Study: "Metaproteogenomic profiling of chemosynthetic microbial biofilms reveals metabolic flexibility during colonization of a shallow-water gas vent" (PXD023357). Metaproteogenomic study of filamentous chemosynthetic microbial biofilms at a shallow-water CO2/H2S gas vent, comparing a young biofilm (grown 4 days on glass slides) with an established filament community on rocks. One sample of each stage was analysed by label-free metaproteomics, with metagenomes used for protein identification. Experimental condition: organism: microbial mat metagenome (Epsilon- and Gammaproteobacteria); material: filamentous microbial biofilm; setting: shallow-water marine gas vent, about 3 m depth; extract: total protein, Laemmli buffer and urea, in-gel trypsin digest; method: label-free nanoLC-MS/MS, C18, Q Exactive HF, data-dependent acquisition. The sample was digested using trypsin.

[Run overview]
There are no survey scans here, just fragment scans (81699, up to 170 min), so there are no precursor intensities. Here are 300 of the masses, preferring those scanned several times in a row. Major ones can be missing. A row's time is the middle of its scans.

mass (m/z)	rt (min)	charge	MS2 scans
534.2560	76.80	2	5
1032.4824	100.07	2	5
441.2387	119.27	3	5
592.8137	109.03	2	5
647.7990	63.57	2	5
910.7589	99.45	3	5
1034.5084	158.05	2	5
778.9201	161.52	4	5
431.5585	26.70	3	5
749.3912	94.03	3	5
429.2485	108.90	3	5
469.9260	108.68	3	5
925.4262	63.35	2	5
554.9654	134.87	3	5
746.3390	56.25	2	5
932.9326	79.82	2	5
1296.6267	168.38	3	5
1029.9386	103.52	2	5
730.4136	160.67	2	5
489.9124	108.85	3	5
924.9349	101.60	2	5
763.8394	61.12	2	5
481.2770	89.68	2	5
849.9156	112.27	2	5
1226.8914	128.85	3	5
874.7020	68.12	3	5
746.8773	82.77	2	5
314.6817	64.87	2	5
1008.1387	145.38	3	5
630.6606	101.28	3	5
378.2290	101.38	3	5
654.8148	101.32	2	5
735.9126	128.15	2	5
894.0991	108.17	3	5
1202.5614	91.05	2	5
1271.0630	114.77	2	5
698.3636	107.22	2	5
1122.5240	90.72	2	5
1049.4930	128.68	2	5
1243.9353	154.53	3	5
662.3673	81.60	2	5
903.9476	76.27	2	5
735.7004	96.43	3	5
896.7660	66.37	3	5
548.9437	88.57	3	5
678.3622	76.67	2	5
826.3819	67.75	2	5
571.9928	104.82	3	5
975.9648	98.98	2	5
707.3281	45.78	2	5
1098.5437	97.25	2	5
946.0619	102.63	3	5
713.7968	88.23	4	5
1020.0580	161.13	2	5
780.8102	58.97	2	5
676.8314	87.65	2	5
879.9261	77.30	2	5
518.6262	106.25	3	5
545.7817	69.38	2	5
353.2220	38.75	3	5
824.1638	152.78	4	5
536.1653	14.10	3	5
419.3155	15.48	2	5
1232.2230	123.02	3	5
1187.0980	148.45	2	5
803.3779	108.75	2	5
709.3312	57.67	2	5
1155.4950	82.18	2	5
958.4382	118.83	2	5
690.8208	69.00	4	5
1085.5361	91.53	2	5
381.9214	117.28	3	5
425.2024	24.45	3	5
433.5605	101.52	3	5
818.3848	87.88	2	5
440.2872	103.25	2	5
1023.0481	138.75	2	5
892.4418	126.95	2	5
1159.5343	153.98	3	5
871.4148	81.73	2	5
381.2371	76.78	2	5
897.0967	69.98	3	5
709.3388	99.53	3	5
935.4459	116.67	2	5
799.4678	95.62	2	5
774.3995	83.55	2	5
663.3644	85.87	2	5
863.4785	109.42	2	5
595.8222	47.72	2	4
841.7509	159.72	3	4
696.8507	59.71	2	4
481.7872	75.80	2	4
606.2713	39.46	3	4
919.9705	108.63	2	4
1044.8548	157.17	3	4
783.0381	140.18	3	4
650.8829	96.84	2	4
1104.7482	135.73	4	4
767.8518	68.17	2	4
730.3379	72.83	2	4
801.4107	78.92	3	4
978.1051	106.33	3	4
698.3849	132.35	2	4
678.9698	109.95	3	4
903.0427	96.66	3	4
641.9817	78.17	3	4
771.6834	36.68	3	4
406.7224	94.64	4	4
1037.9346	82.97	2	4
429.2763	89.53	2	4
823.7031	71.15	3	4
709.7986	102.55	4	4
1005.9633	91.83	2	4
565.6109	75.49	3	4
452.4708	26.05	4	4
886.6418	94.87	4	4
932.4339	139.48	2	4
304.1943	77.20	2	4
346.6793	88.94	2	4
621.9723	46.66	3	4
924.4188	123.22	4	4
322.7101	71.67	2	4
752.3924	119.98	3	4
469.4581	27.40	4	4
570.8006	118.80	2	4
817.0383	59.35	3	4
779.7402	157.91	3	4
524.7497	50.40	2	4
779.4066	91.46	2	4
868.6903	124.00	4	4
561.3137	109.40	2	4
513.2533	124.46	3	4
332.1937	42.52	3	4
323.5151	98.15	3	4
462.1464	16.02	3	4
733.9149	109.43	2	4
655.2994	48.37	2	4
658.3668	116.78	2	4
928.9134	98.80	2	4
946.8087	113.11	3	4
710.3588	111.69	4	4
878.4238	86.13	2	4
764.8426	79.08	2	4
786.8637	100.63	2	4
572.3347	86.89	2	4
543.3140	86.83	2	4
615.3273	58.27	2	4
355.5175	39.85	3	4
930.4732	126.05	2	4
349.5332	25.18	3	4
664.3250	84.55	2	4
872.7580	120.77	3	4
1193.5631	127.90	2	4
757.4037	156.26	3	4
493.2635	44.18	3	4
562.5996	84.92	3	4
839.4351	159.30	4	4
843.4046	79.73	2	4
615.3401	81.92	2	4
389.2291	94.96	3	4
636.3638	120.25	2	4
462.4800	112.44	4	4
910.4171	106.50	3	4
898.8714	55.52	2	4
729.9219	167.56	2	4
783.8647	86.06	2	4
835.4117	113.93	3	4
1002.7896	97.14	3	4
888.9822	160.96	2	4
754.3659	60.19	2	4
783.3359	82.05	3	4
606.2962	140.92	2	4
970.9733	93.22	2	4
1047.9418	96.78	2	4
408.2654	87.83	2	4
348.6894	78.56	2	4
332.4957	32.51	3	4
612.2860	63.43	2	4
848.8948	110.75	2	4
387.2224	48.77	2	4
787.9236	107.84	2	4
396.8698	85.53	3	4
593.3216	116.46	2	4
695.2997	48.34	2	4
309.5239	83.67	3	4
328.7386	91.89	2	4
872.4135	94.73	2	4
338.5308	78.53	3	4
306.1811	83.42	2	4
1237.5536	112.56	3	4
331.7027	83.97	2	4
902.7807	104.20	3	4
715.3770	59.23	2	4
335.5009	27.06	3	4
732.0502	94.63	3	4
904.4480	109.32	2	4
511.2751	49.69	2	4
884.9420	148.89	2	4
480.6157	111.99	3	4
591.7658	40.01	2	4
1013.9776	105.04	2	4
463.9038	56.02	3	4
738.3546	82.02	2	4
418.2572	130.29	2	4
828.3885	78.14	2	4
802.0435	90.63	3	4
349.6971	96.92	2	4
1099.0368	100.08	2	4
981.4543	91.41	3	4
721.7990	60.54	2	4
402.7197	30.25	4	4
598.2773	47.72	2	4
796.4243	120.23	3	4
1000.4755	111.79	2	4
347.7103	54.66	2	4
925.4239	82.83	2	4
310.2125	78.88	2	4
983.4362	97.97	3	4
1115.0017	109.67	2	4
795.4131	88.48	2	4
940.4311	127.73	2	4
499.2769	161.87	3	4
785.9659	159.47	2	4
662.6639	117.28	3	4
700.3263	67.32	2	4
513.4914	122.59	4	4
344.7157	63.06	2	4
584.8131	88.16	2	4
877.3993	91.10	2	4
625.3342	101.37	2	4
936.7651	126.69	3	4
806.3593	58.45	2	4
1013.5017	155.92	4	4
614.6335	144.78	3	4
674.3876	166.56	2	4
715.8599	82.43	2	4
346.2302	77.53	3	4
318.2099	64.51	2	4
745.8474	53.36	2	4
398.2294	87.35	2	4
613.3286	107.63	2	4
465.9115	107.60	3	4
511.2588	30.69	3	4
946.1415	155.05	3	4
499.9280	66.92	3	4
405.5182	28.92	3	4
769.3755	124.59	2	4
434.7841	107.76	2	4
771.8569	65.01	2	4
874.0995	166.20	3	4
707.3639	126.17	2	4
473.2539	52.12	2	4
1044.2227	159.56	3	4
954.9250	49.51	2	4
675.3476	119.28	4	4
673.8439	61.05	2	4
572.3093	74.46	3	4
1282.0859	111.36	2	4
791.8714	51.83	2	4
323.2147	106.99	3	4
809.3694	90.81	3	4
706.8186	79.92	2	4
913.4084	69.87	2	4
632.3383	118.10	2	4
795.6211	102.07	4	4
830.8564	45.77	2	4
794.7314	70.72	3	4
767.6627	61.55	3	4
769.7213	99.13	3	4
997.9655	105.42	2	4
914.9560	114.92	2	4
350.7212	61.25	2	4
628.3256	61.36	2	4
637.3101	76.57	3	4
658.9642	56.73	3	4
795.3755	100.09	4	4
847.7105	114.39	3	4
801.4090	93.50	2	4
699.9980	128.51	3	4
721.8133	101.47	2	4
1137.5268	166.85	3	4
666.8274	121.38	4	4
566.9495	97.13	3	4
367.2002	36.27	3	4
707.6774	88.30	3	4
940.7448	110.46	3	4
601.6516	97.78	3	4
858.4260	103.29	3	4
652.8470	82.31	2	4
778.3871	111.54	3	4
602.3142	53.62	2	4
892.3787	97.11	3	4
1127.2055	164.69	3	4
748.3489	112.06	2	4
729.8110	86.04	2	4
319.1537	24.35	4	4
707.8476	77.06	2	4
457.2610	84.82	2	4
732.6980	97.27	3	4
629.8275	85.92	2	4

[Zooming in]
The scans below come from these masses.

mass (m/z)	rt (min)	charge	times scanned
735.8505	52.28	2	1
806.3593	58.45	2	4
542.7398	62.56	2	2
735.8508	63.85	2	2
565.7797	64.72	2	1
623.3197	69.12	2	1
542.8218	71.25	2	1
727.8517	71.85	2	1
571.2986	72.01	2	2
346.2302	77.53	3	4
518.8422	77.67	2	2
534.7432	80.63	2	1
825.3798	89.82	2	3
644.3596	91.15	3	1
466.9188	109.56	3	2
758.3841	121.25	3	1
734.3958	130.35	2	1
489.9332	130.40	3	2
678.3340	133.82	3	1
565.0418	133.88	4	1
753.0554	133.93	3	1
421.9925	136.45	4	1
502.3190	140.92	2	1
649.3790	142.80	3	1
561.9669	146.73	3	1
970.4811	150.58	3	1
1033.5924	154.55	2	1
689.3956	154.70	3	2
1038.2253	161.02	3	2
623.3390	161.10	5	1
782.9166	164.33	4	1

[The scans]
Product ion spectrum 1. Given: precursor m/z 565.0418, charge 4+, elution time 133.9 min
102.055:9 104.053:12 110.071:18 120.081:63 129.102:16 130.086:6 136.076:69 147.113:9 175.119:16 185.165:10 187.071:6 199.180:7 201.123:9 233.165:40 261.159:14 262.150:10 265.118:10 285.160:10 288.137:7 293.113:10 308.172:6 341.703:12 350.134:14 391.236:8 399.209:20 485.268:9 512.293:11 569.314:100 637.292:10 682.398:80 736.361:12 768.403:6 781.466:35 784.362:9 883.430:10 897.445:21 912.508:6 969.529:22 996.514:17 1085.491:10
Peak labels: 569.314 y5, 136.076 Imm-Y, 120.081 Imm-F, 233.165 a2, 781.466 y7, 969.529 y9, 897.445 b8, 399.209 y3, 110.071 Imm-H, 996.514 b9, 175.119 y1, 261.159 b2, 350.134 internal YEG, 104.053 Imm-M, 512.293 y4, 285.160 y5++, 265.118 internal YE-CO, 293.113 internal YE, 262.150 y2, 485.268 y9++, 102.055 Imm-E, 391.236 y7++, 912.508 y8, 768.403 b7, 187.071 internal EG, 308.172 internal LGH
Peptide call: LFLGHAEEVYEGMLVGIHSR
Confidence: 75%
Lower-ranked matches: LFLGHAEEVYEGMVLGIHSR (20%)
These differ by one swap of neighbours.

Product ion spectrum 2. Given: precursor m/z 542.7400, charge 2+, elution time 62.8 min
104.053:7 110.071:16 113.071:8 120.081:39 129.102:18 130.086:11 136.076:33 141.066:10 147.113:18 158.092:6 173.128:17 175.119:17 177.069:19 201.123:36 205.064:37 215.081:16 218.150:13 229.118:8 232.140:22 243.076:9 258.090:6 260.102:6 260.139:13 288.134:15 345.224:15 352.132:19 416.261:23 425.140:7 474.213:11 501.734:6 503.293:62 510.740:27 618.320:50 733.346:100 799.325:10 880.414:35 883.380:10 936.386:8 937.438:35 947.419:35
Peak labels: 733.346 y7, 503.293 y5, 618.320 y6, 120.081 Imm-F, 205.064 b2, 880.414 y8, 937.438 y9, 510.740 precursor-CH4SO++, 416.261 y4, 232.140 y2, 177.069 a2, 352.132 b3, 175.119 y1, 288.134 b3-CH4SO, 345.224 y3, 141.066 b2-CH4SO, 104.053 Imm-M, 158.092 y1-NH3
Peptide call: M[Oxidation]GFDDSALGR
Confidence: 99%

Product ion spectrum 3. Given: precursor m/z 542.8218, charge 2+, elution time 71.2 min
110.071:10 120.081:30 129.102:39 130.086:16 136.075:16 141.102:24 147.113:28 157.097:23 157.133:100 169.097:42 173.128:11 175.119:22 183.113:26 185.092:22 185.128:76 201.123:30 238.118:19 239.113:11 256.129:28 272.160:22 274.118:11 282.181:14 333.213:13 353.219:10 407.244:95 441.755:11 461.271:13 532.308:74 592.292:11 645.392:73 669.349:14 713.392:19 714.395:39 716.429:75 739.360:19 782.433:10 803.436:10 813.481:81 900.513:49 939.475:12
Peak labels: 157.133 a2, 407.244 y8++, 813.481 y8, 185.128 b2, 716.429 y7, 532.308 y5, 645.392 y6, 900.513 y9, 169.097 internal PA, 129.102 y1-H2O, 201.123 internal LS, 256.129 internal SPA, 147.113 y1, 183.113 internal LS-H2O, 141.102 internal PA-CO, 157.097 internal SP-CO, 185.092 internal SP, 272.160 b3, 238.118 internal SPA-H2O, 130.086 y1-NH3, 282.181 internal PAI, 461.271 y4, 333.213 y3, 173.128 internal LS-CO, 441.755 y9-H2O++, 353.219 internal PAIA
Peptide call: ALSPAIAQSVK
Confidence: 99%

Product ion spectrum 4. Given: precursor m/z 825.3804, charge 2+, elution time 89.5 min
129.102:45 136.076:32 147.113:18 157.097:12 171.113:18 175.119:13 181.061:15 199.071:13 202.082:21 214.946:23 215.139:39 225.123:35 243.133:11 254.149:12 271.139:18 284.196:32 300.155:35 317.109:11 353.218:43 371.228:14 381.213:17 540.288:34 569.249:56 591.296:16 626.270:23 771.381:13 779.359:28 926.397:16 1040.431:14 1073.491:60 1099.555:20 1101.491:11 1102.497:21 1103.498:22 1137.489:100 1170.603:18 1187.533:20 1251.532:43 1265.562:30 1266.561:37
Peak labels: 1137.489 y10, 1073.491 y10-CH4SO, 569.249 y10++, 129.102 y1-H2O, 1251.532 y11, 215.139 a2, 300.155 b3, 225.123 b2-H2O, 779.359 y7, 626.270 y11++, 1187.533 y11-CH4SO, 147.113 y1, 171.113 internal LG, 271.139 internal GVN, 381.213 b4-H2O, 926.397 y8, 591.296 y5, 371.228 y3-H2O, 1040.431 y9, 157.097 internal GV, 243.133 b2
Peptide call: ELGVNPNM[Oxidation]GMSDLEK
Confidence: 95%

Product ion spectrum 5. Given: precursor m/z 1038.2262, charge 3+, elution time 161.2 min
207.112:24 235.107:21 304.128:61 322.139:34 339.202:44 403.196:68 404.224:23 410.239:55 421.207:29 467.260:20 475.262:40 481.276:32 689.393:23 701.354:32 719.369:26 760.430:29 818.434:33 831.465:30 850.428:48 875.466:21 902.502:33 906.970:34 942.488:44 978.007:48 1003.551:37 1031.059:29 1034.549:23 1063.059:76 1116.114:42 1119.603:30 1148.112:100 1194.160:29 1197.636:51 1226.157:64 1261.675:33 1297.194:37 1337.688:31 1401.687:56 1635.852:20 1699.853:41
Peak labels: 1148.112 y26++, 1063.059 y24++, 403.196 b4-H2O, 1226.157 y28++, 304.128 b3-H2O, 1401.687 y15, 1197.636 y13, 850.428 y19++, 978.007 y22++, 942.488 y21++, 1116.114 y26-CH4SO++, 1699.853 y19, 475.262 y5, 1003.551 y11, 1297.194 y30++, 906.970 y20++, 322.139 b3, 1261.675 y29++, 902.502 y10, 818.434 b9, 1337.688 y15-CH4SO, 831.465 y9, 1119.603 y25++, 760.430 y8, 1031.059 y24-CH4SO++, 1194.160 y28-CH4SO++, 421.207 b4, 719.369 b8, 207.112 a2, 1034.549 y23++, 404.224 y4, 689.393 y7, 875.466 b10, 235.107 b2, 1635.852 y19-CH4SO
Peptide call: AYSVVAAGVGLGLAALGGAIGM[Oxidation]GHTAAATIAGTAR
Confidence: 99%

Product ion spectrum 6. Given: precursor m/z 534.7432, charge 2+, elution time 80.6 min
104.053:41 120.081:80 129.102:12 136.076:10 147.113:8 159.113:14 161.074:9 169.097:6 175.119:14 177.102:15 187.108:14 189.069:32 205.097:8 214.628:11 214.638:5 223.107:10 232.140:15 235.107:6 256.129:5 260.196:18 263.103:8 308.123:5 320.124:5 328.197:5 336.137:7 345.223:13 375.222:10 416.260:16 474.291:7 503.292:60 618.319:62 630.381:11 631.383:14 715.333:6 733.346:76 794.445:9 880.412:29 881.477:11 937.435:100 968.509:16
Compared with scan 2, this peptide measures about 15.99 Da lighter. The peaks in common include scan 2's y2, y3, y4, y5, y6, y7, y8 and y9. Shifted by that mass: scan 2's b2 to 189.069, b3 to 336.137.
Peak labels: 937.435 y9, 120.081 Imm-F, 733.346 y7, 618.319 y6, 503.292 y5, 104.053 Imm-M, 189.069 b2, 880.412 y8, 416.260 y4, 177.102 internal GF-CO, 232.140 y2, 175.119 y1, 345.223 y3, 161.074 a2, 205.097 internal GF, 263.103 internal FD, 336.137 b3, 235.107 internal FD-CO, 715.333 y7-H2O, 328.197 y3-NH3, 320.124 internal GFD
Peptide call: MGFDDSALGR
Confidence: 99%

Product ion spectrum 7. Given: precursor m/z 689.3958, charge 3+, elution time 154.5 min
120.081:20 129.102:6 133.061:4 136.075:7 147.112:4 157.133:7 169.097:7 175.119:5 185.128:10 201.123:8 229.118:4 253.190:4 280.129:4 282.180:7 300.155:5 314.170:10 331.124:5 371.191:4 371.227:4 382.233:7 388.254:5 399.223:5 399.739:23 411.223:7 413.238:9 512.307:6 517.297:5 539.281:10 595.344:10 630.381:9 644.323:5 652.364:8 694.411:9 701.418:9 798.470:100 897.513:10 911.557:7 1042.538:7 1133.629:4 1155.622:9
Peak labels: 798.470 y7, 399.739 y7++, 185.128 b2, 314.170 b3, 595.344 b6-H2O, 539.281 internal PALEQ, 413.238 b4, 630.381 y5, 694.411 b7-H2O, 701.418 y6, 1155.622 b11, 201.123 internal VT, 652.364 internal PALEQL, 411.223 internal PALE, 1042.538 b10, 911.557 y8, 282.180 internal IPA, 169.097 internal PA, 157.133 a2, 512.307 b5, 129.102 y1-H2O, 517.297 y4, 388.254 y3, 331.124 internal TDN, 300.155 internal AEV, 399.223 internal AEVV, 371.191 internal LEQ, 229.118 internal EV, 371.227 y3-NH3, 147.112 y1
Peptide call: IAEVVTVTDNLIPALEQLK
Confidence: 99%

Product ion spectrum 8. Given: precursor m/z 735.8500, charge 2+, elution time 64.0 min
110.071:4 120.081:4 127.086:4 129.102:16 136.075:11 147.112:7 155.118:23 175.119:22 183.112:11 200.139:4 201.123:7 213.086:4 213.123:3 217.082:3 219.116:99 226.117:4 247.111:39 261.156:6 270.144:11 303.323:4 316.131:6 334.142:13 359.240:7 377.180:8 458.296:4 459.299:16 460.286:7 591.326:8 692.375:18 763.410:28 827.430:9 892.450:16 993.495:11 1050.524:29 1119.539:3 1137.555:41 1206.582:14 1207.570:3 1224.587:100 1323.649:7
Peak labels: 1224.587 y12, 219.116 a2, 1137.555 y11, 247.111 b2, 1050.524 y10, 763.410 y7, 175.119 y1, 692.375 y6, 892.450 y8, 1206.582 y12-H2O, 334.142 b3, 993.495 y9, 270.144 b3-CH4SO, 183.112 b2-CH4SO, 591.326 y5, 1323.649 y13, 359.240 y3, 460.286 y4, 316.131 b3-H2O, 1207.570 y12-NH3, 1119.539 y11-H2O
Peptide call: M[Oxidation]VSSGTEATMTAIR
Confidence: 99%

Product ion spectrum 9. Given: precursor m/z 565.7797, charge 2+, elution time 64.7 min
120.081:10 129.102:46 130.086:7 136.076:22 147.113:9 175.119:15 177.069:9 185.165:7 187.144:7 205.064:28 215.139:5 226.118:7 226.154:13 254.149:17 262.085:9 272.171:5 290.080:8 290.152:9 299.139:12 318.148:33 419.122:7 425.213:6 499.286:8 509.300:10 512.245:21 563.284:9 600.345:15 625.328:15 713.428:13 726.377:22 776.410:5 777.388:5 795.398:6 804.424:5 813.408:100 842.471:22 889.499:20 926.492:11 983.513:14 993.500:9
Peak labels: 813.408 y7, 318.148 b3, 205.064 b2, 136.076 Imm-Y, 726.377 y6, 512.245 y4, 254.149 b3-CH4SO, 175.119 y1, 625.328 y5, 983.513 y9, 926.492 y8, 177.069 a2, 290.152 a3, 187.144 internal TI-CO, 425.213 y3, 795.398 y7-H2O, 215.139 internal TI
Peptide call: M[Oxidation]GISTISSYR
Confidence: 99%

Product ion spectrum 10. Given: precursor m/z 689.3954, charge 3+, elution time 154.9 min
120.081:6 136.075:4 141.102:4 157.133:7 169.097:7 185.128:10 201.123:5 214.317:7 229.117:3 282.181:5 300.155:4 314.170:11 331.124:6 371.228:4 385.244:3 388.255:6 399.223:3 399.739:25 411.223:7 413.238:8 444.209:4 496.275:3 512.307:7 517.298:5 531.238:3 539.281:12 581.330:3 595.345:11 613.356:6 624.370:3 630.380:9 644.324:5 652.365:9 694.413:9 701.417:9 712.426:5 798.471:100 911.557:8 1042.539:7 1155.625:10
The same precursor as scan 7 and at about the same time. The peaks in common include that scan's b11, y3, y4, y5, y6, y7, y7++ and y8.
Peak labels: 798.471 y7, 399.739 y7++, 539.281 internal PALEQ, 595.345 b6-H2O, 314.170 b3, 185.128 b2, 1155.625 b11, 694.413 b7-H2O, 652.365 internal PALEQL, 701.417 y6, 630.380 y5, 413.238 b4, 911.557 y8, 169.097 internal PA, 411.223 internal PALE, 1042.539 b10, 512.307 b5, 157.133 a2, 331.124 internal TDN, 613.356 b6, 388.255 y3, 517.298 y4, 282.181 internal IPA, 201.123 internal VT, 712.426 b7, 371.228 y3-NH3, 444.209 internal TDNL, 141.102 internal PA-CO, 300.155 internal AEV, 399.223 internal AEVV, 385.244 a4, 229.117 internal EV
Peptide call: IAEVVTVTDNLIPALEQLK
Confidence: 99%

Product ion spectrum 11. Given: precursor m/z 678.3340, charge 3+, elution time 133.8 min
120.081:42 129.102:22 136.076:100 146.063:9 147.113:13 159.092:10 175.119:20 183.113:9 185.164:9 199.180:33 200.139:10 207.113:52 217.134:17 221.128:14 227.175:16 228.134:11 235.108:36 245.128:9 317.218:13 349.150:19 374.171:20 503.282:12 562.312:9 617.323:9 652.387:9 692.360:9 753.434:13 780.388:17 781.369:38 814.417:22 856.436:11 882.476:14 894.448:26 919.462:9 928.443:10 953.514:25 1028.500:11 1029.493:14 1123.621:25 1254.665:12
Peak labels: 136.076 Imm-Y, 207.113 a2, 120.081 Imm-F, 235.108 b2, 953.514 y8, 1123.621 y10, 814.417 y14++, 374.171 internal PFE, 175.119 y1, 217.134 internal PF-CO, 882.476 y7, 1254.665 y11, 228.134 internal QV, 200.139 internal QV-CO, 245.128 internal PF, 692.360 y12++, 562.312 y10++
Peptide call: YAGNPFEMGLAE[Methyl]AH[Oxidation]QVLR
Confidence: 40%

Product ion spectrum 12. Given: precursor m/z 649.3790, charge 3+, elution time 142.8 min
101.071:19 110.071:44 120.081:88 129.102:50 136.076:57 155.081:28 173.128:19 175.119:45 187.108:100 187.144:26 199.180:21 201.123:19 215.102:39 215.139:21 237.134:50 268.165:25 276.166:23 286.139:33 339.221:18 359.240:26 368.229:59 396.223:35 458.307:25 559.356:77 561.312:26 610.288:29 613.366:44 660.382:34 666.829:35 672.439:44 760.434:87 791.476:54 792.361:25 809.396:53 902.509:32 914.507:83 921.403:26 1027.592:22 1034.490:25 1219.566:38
Peak labels: 120.081 Imm-F, 760.434 b7, 914.507 b9, 368.229 y3, 791.476 y8, 110.071 Imm-H, 613.366 b6, 396.223 internal PGLQ, 902.509 y9-NH3, 268.165 internal PGL, 1027.592 b10, 101.071 Imm-Q, 339.221 y6++
Peptide call: KVNSAIFPGLQGGPLVHVI
Confidence: 90%

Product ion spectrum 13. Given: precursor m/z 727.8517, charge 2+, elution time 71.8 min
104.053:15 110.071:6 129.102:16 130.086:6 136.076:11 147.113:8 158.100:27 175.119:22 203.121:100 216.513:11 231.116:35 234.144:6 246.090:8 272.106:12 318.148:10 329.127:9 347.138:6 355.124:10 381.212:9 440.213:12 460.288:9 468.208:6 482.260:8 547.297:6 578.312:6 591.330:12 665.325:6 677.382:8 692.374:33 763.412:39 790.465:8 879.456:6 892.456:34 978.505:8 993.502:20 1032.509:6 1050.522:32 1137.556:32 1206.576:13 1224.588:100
Compared with scan 8, this peptide measures about 16.00 Da lighter. The peaks in common include scan 8's y5, y6, y7, y8, y9, y10, y11 and y12. Shifted by that mass: scan 8's b2 to 231.116, b3 to 318.148.
Peak labels: 203.121 a2, 1224.588 y12, 763.412 y7, 231.116 b2, 892.456 y8, 692.374 y6, 1137.556 y11, 1050.522 y10, 175.119 y1, 993.502 y9, 104.053 Imm-M, 1206.576 y12-H2O, 591.330 y5, 318.148 b3, 460.288 y4, 1032.509 y10-H2O
Peptide call: MVSSGTEATMTAIR
Confidence: 99%

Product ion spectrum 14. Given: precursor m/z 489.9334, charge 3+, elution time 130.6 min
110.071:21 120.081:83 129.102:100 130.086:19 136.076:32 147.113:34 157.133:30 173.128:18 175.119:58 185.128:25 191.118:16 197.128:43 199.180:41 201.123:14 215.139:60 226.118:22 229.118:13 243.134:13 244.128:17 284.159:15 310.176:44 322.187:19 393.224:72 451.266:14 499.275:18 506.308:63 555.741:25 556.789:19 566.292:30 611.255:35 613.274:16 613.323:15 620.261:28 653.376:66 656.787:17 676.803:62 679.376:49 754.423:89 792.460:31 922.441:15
Peak labels: 754.423 y6, 120.081 Imm-F, 393.224 y3, 653.376 y5, 506.308 y4, 215.139 a2, 175.119 y1, 157.133 internal LA-CO, 185.128 internal LA, 322.187 y2, 556.789 y9++, 499.275 y8++, 244.128 internal DK, 201.123 internal ID-CO, 243.134 b2, 229.118 internal ID
Peptide call: ELIDDKTFLAFR
Confidence: 99%

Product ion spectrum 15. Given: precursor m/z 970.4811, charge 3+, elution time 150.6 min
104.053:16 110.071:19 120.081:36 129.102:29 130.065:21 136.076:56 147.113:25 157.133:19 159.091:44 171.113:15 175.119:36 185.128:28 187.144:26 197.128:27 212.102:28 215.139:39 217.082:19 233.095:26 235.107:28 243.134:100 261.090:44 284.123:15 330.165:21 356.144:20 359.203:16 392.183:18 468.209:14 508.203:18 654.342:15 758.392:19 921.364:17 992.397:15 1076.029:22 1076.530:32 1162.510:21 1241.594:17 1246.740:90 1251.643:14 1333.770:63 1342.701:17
Peak labels: 136.076 Imm-Y, 159.091 Imm-W, 1076.530 y18++ isotope, 129.102 y1-H2O, 147.113 y1, 1076.029 y18++, 104.053 Imm-M, 171.113 b2
Peptide call: AVIEAQM[Oxidation]WLDASWENREEAIGYLAK
Confidence: 35%
Lower-ranked matches: AIIEAQMWLDASWEN[Deamidated]REEAIGYLAK isolated at M+1 (5%); AIIEAQ[Deamidated]MWLDASWENREEAIGYLAK isolated at M+1 (5%)

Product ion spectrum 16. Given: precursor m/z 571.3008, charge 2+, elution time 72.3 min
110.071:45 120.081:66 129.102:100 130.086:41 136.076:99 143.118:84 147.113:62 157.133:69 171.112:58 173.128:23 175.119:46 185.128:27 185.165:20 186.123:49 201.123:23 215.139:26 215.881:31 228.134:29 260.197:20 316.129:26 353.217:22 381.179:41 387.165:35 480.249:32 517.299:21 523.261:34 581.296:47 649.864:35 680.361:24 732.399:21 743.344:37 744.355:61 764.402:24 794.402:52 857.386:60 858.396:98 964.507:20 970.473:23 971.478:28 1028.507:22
Peak labels: 129.102 y1-H2O, 136.076 Imm-Y, 858.396 y7, 143.118 a2, 147.113 y1, 744.355 y6, 171.112 b2, 794.402 y7-CH4SO, 581.296 y5, 381.179 y3, 130.086 y1-NH3, 480.249 y4, 228.134 internal IN, 971.478 y8, 680.361 y6-CH4SO, 173.128 internal TV-CO, 201.123 internal TV, 1028.507 y9, 517.299 y5-CH4SO, 964.507 y9-CH4SO
Peptide call: LGINYTVM[Oxidation]SK
Confidence: 99%

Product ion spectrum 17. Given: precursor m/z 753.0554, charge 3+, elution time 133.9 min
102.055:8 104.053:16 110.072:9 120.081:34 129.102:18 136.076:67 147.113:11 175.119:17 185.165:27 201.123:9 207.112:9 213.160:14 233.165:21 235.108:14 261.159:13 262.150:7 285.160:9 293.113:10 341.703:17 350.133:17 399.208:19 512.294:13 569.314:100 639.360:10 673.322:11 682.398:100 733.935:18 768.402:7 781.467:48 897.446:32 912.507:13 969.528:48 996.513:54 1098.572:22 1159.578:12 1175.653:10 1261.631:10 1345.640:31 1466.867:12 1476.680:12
Peak labels: 569.314 y5, 136.076 Imm-Y, 996.513 b9, 969.528 y9, 781.467 y7, 120.081 Imm-F, 897.446 b8, 1345.640 b12, 185.165 internal LV-CO, 1098.572 y10, 233.165 a2, 399.208 y3, 175.119 y1, 350.133 internal YEG, 104.053 Imm-M, 213.160 internal LV, 261.159 b2, 912.507 y8, 512.294 y4, 1159.578 b10, 1476.680 b13, 673.322 b12++, 293.113 internal YE, 1261.631 y11, 639.360 b6, 110.072 Imm-H, 285.160 y5++, 102.055 Imm-E, 262.150 y2, 768.402 b7
Peptide call: LFLGHAEEVYEGMLVGIHSR
Confidence: 90%
Lower-ranked matches: LFLGHAEEVYEGMVLGIHSR (10%)
These differ by one swap of neighbours.

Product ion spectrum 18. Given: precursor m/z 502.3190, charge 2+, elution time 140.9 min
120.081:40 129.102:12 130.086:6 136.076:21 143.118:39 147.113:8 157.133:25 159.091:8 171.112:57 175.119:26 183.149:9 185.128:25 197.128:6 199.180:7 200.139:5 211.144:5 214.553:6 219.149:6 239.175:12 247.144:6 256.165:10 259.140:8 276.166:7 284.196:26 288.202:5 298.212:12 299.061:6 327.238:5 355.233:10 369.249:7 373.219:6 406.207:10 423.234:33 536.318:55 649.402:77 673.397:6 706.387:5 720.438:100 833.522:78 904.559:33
Peak labels: 720.438 y6, 833.522 y7, 649.402 y5, 171.112 b2, 536.318 y4, 120.081 Imm-F, 143.118 a2, 904.559 y8, 423.234 y3, 284.196 b3, 175.119 y1, 185.128 internal AL, 157.133 internal AL-CO, 298.212 internal LAL, 256.165 internal ALA, 406.207 y3-NH3, 355.233 b4, 259.140 y2-NH3, 369.249 internal ALAL, 276.166 y2, 327.238 a4
Peptide call: VALALLFTR
Confidence: 99%

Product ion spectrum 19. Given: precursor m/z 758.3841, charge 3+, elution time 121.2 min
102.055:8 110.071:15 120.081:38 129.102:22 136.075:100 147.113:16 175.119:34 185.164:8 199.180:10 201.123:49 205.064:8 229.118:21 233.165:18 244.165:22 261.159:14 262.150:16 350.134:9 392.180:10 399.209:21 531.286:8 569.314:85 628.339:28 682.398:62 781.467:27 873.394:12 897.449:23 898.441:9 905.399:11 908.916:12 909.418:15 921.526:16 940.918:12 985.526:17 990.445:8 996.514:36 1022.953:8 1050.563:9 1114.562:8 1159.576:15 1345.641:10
Compared with scan 17, this peptide measures about 15.99 Da heavier. The peaks in common include that scan's b9, b10, b12, y1, y2, y3, y5 and y7. Shifted by that mass: that scan's y9 to 985.526, y10 to 1114.562.
Peak labels: 136.075 Imm-Y, 569.314 y5, 201.123 internal EV-CO, 120.081 Imm-F, 996.514 b9, 175.119 y1, 781.467 y7, 897.449 b8, 399.209 y3, 229.118 internal EV, 233.165 a2, 985.526 y9, 921.526 y9-CH4SO, 262.150 y2, 1159.576 b10, 110.071 Imm-H, 261.159 b2, 1345.641 b12, 392.180 internal EVY, 1050.563 y10-CH4SO, 350.134 internal YEG, 1114.562 y10, 102.055 Imm-E, 205.064 internal GM[Oxidation]
Peptide call: LFLGHAEEVYEGM[Oxidation]LVGIHSR
Confidence: 98%

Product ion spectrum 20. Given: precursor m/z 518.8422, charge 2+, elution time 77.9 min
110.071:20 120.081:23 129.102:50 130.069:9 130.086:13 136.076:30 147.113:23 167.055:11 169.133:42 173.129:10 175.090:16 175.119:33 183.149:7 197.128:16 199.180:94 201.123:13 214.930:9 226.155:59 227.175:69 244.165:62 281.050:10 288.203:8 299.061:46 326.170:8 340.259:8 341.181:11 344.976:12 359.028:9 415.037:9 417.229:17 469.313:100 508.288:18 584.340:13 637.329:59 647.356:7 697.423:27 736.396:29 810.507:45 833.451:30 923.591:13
Peak labels: 469.313 y4, 199.180 a2, 227.175 b2, 244.165 y2, 226.155 y2-H2O, 129.102 y1-H2O, 810.507 y7, 697.423 y6, 147.113 y1, 923.591 y8, 584.340 y5, 130.086 y1-NH3, 341.181 internal DPK, 326.170 internal LDP, 340.259 b3
Peptide call: IIILDPKPK
Confidence: 99%
Likely co-fragmented peptide: MAPVEAYVR (2+, m/z 518.27): 175.119 y1, 508.288 y4, 637.329 y5, 736.396 y6, 833.451 y7

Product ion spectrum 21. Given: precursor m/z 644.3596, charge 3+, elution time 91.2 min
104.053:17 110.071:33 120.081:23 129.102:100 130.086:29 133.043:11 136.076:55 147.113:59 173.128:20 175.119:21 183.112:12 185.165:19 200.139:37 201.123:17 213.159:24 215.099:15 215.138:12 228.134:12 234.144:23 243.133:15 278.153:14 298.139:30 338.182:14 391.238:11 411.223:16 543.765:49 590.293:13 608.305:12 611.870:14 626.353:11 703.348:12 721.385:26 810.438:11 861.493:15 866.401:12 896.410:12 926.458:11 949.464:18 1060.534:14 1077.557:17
Peak labels: 129.102 y1-H2O, 147.113 y1, 200.139 b2, 110.071 Imm-H, 130.086 y1-NH3, 721.385 y7-H2O, 120.081 Imm-F, 201.123 y2-NH3, 104.053 Imm-M, 703.348 y15++, 183.112 y3++, 228.134 internal GVA
Peptide call: AKLVIMGGGVAGHTTATFAK isolated at M+1
Confidence: 60%

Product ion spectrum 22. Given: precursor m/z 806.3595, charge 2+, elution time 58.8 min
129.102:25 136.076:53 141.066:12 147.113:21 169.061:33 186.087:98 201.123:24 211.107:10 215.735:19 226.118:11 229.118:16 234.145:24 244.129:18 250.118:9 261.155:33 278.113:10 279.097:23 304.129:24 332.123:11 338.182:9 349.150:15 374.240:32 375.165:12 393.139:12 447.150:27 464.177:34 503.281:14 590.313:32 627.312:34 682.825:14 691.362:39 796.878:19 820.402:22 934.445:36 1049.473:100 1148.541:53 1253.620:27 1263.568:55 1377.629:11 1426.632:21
Peak labels: 1049.473 y9, 186.087 b2, 1263.568 y11, 136.076 Imm-Y, 1148.541 y10, 934.445 y8, 464.177 b4, 169.061 b2-NH3, 447.150 b4-NH3, 129.102 y1-H2O, 201.123 internal LD-CO, 279.097 internal YD, 820.402 y7, 147.113 y1, 1426.632 y12, 244.129 y2-H2O, 229.118 internal LD, 349.150 b3, 393.139 internal NYD, 332.123 b3-NH3, 278.113 internal NY, 250.118 internal NY-CO
Peptide call: ANYDVDNQTSELDK
Confidence: 99%

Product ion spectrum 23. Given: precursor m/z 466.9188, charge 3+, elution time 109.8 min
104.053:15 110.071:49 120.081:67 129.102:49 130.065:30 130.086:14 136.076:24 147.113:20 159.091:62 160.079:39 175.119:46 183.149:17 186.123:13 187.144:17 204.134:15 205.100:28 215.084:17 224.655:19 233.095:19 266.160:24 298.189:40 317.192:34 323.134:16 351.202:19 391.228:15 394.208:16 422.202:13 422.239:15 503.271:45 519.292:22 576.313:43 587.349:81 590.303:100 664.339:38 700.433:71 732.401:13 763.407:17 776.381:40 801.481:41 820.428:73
Peak labels: 590.303 y5, 120.081 Imm-F, 159.091 Imm-W, 110.071 Imm-H, 175.119 y1, 503.271 y4, 776.381 y6, 317.192 y3, 266.160 b2
Peptide call: HKPIFWSWAAR
Confidence: 99%

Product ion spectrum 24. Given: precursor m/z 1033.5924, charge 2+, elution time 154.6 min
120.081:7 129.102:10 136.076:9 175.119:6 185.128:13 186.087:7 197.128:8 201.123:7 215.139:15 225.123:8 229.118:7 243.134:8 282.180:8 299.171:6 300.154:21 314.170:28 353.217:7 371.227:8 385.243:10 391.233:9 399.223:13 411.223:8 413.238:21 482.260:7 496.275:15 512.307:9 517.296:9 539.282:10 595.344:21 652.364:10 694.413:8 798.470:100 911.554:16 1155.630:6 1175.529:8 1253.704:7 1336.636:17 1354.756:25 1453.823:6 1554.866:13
Same neutral mass as scan 7, at another charge and at about the same time. The peaks in common include that scan's b2, b3, b4, b5, b11, y4, y7 and y8.
Peak labels: 798.470 y7, 314.170 b3, 1354.756 y12, 413.238 b4, 595.344 b6-H2O, 300.154 internal AEV, 911.554 y8, 215.139 internal LE-CO, 185.128 b2, 399.223 internal AEVV, 1554.866 y14, 539.282 internal PALEQ, 385.243 a4, 652.364 internal PALEQL, 129.102 y1-H2O, 517.296 y4, 512.307 b5, 411.223 internal PALE, 243.134 internal LE, 225.123 internal LE-H2O, 371.227 y3-NH3, 282.180 internal IPA, 694.413 b7-H2O, 1253.704 y11, 229.118 internal EV, 201.123 internal VT, 1453.823 y13, 1155.630 b11
Peptide call: IAEVVTVTDNLIPALEQLK
Confidence: 99%

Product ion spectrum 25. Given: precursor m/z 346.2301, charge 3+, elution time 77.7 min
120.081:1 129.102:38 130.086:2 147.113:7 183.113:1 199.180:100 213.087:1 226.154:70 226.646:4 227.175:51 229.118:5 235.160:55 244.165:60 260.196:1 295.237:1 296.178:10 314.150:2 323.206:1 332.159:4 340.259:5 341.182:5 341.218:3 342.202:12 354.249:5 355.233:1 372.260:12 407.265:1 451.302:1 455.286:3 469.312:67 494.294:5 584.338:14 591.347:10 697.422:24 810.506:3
Same neutral mass as scan 20, at another charge and at about the same time. Recurring here: scan 20's b2, b3, y1, y2, y4, y5, y6 and y7.
Peak labels: 199.180 a2, 226.154 y2-H2O, 469.312 y4, 244.165 y2, 235.160 y4++, 227.175 b2, 129.102 y1-H2O, 697.422 y6, 584.338 y5, 372.260 y3, 342.202 internal ILD, 147.113 y1, 341.182 internal DPK, 229.118 internal LD, 340.259 b3, 354.249 y3-H2O, 226.646 y4-NH3++, 455.286 internal IILD, 810.506 y7, 130.086 y1-NH3, 451.302 y4-H2O, 213.087 internal DP, 355.233 y3-NH3, 323.206 internal PKP
Peptide call: IIILDPKPK
Confidence: 99%

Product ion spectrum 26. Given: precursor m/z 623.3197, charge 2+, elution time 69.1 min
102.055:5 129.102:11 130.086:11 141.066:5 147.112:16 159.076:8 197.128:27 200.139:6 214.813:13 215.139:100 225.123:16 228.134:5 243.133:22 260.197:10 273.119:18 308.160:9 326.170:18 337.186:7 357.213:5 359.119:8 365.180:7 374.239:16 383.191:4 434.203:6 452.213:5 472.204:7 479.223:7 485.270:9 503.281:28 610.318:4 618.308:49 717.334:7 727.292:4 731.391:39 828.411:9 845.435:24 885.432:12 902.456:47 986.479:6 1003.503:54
Peak labels: none made
Peptide call: no confident match

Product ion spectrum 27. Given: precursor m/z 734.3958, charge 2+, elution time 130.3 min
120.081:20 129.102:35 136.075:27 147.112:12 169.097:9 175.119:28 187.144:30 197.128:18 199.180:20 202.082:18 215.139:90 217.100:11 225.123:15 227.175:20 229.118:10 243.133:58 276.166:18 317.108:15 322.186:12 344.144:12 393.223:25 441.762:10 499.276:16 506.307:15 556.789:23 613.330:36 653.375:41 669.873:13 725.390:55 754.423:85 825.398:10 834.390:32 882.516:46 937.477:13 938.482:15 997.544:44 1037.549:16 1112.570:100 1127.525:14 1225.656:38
Same neutral mass as scan 14, at another charge and at about the same time. The peaks in common include scan 14's y1, y2, y3, y4, y5, y6, y8++ and y9++.
Peak labels: 1112.570 y9, 215.139 a2, 754.423 y6, 243.133 b2, 725.390 precursor-H2O++, 882.516 y7, 997.544 y8, 653.375 y5, 1225.656 y10, 613.330 y10++, 175.119 y1, 393.223 y3, 556.789 y9++, 227.175 internal LI, 199.180 internal LI-CO, 120.081 Imm-F, 499.276 y8++, 506.307 y4, 225.123 b2-H2O, 669.873 y11++, 322.186 y2, 344.144 internal IDD, 441.762 y7++, 229.118 internal ID
Peptide call: ELIDDKTFLAFR
Confidence: 99%

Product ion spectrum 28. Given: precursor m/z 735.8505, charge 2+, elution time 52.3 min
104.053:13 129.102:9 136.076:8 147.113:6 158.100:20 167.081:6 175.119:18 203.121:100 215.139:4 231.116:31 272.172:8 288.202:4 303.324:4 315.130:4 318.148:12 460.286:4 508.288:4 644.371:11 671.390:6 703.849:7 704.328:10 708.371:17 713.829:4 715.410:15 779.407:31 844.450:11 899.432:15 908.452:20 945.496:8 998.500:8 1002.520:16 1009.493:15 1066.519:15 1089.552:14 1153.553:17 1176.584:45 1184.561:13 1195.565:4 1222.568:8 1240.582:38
Compared with scan 13, this peptide measures about 16.00 Da heavier. Shared peaks include that scan's b2, b3, y1 and y4. Moved by the same mass: that scan's y6 to 708.371, y7 to 779.407, y8 to 908.452, y9 to 1009.493, y10 to 1066.519.
Peak labels: 203.121 a2, 1176.584 y12-CH4SO, 1240.582 y12, 779.407 y7, 231.116 b2, 908.452 y8, 175.119 y1, 1153.553 y11, 708.371 y6, 1002.520 y10-CH4SO, 1066.519 y10, 1009.493 y9, 715.410 y7-CH4SO, 1089.552 y11-CH4SO, 104.053 Imm-M, 318.148 b3, 644.371 y6-CH4SO, 844.450 y8-CH4SO, 945.496 y9-CH4SO, 1222.568 y12-H2O, 703.849 precursor-CH4SO++, 460.286 y4, 288.202 y2
Peptide call: MVSSGTEATM[Oxidation]TAIR
Confidence: 99%

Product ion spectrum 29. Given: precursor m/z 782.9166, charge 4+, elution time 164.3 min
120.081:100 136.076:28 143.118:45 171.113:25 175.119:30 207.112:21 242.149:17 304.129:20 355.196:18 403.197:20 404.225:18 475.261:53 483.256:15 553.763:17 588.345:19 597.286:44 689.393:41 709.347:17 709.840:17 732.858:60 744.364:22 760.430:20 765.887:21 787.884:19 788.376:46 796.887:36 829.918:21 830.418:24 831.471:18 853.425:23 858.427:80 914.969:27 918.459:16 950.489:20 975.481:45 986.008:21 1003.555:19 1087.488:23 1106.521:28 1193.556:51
Peak labels: 858.427 y19++, 475.261 y5, 143.118 internal VA-CO, 689.393 y7, 175.119 y1, 136.076 Imm-Y, 914.969 y20++, 171.113 internal VA, 830.418 y18++ isotope, 829.918 y18++, 986.008 y22++, 207.112 a2, 765.887 y16++, 403.197 b4-H2O, 950.489 y21++, 760.430 y8, 304.129 b3-H2O, 1003.555 y11, 588.345 y6, 404.225 y4, 831.471 y9, 709.347 y15++, 242.149 internal VAA
Peptide call: AYSVVAAGVGLGLAALGGAIGM[Dioxidation]GHTAAATIAGTAR
Confidence: 40%

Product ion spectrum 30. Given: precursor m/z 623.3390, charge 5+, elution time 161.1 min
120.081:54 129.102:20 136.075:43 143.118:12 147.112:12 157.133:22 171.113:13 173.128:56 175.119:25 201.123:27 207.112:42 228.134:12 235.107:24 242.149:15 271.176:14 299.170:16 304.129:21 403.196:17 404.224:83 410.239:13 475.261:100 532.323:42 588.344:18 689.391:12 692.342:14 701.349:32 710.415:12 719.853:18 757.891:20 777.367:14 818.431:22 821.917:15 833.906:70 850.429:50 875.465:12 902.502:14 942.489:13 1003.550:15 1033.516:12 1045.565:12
Same neutral mass as scan 5, at another charge and at about the same time. The peaks in common include scan 5's b10, y4, y5, y7, y10, y11, y19++ and y21++.
Peak labels: 475.261 y5, 404.224 y4, 850.429 y19++, 136.075 Imm-Y, 207.112 a2, 701.349 y15++, 175.119 y1, 235.107 b2, 818.431 b9, 304.129 b3-H2O, 757.891 y16++, 588.344 y6, 403.196 b4-H2O, 299.170 internal VAAG, 821.917 y18++, 242.149 internal VAA, 1003.550 y11, 692.342 y15-H2O++, 902.502 y10, 942.489 y21++, 171.113 internal VA, 1045.565 b12, 228.134 internal AGV, 875.465 b10, 143.118 internal VA-CO, 689.391 y7
Peptide call: AYSVVAAGVGLGLAALGGAIGM[Oxidation]GHTAAATIAGTAR
Confidence: 90%

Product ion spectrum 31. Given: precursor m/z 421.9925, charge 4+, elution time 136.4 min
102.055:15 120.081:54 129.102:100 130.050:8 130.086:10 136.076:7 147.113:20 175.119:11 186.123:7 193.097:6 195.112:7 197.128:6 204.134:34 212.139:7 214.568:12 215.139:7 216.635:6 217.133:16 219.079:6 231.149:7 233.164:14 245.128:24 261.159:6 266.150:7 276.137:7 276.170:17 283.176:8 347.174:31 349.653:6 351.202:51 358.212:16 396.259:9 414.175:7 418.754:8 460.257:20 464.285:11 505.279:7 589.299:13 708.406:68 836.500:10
Peak labels: 129.102 y1-H2O, 708.406 y6, 120.081 Imm-F, 351.202 y3, 204.134 y2, 347.174 b3, 245.128 internal PF, 460.257 b4, 147.113 y1, 276.170 internal FK, 217.133 internal PF-CO, 358.212 internal PFI, 102.055 Imm-E, 233.164 internal LF-CO, 589.299 b5, 464.285 y4, 836.500 y7, 130.086 y1-NH3, 396.259 b4-CH4SO, 418.754 y7++, 283.176 b3-CH4SO, 276.137 b2, 186.123 y2-H2O, 505.279 internal PFIF, 212.139 b2-CH4SO, 219.079 internal M[Oxidation]A, 261.159 internal LF
Peptide call: KM[Oxidation]ALELFKPFIFGK
Confidence: 99%

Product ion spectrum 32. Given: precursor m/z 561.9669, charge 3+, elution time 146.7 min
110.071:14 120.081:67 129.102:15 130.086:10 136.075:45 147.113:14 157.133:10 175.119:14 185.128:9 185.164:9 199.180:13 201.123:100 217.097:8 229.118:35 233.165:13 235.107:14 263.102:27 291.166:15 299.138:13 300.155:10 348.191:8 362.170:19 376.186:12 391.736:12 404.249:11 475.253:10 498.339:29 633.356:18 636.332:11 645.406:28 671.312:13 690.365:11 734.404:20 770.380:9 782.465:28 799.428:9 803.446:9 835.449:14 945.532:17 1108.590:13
Peak labels: 201.123 a2, 120.081 Imm-F, 136.075 Imm-Y, 229.118 b2, 498.339 y4, 782.465 y6, 645.406 y5, 945.532 y7, 110.071 Imm-H, 175.119 y1, 1108.590 y8, 391.736 y6++, 636.332 y9++, 157.133 internal LA-CO, 300.155 b3, 185.128 internal LA, 348.191 internal ALY
Peptide call: DLALYYYHFPLLR
Confidence: 99%

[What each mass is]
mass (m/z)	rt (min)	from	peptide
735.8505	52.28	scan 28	MVSSGTEATM[Oxidation]TAIR
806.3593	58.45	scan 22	ANYDVDNQTSELDK
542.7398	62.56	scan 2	M[Oxidation]GFDDSALGR
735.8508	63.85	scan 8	M[Oxidation]VSSGTEATMTAIR
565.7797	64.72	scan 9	M[Oxidation]GISTISSYR
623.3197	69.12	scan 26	unknown
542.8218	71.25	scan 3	ALSPAIAQSVK
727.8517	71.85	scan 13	MVSSGTEATMTAIR
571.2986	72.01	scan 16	LGINYTVM[Oxidation]SK
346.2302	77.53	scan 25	IIILDPKPK
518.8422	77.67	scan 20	IIILDPKPK
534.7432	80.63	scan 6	MGFDDSALGR
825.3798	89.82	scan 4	ELGVNPNM[Oxidation]GMSDLEK
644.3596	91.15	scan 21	AKLVIMGGGVAGHTTATFAK isolated at M+1 (uncertain)
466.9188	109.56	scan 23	HKPIFWSWAAR
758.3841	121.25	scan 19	LFLGHAEEVYEGM[Oxidation]LVGIHSR
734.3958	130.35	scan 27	ELIDDKTFLAFR
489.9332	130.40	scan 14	ELIDDKTFLAFR
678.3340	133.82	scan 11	YAGNPFEMGLAE[Methyl]AH[Oxidation]QVLR (only a guess)
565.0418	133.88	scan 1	LFLGHAEEVYEGMLVGIHSR (uncertain)
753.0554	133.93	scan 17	LFLGHAEEVYEGMLVGIHSR
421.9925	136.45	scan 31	KM[Oxidation]ALELFKPFIFGK
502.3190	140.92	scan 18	VALALLFTR
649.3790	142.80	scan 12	KVNSAIFPGLQGGPLVHVI
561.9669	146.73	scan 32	DLALYYYHFPLLR
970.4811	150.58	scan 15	AVIEAQM[Oxidation]WLDASWENREEAIGYLAK (only a guess)
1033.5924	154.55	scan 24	IAEVVTVTDNLIPALEQLK
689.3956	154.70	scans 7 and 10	IAEVVTVTDNLIPALEQLK
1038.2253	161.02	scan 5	AYSVVAAGVGLGLAALGGAIGM[Oxidation]GHTAAATIAGTAR
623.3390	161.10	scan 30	AYSVVAAGVGLGLAALGGAIGM[Oxidation]GHTAAATIAGTAR
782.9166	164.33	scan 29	AYSVVAAGVGLGLAALGGAIGM[Dioxidation]GHTAAATIAGTAR (only a guess)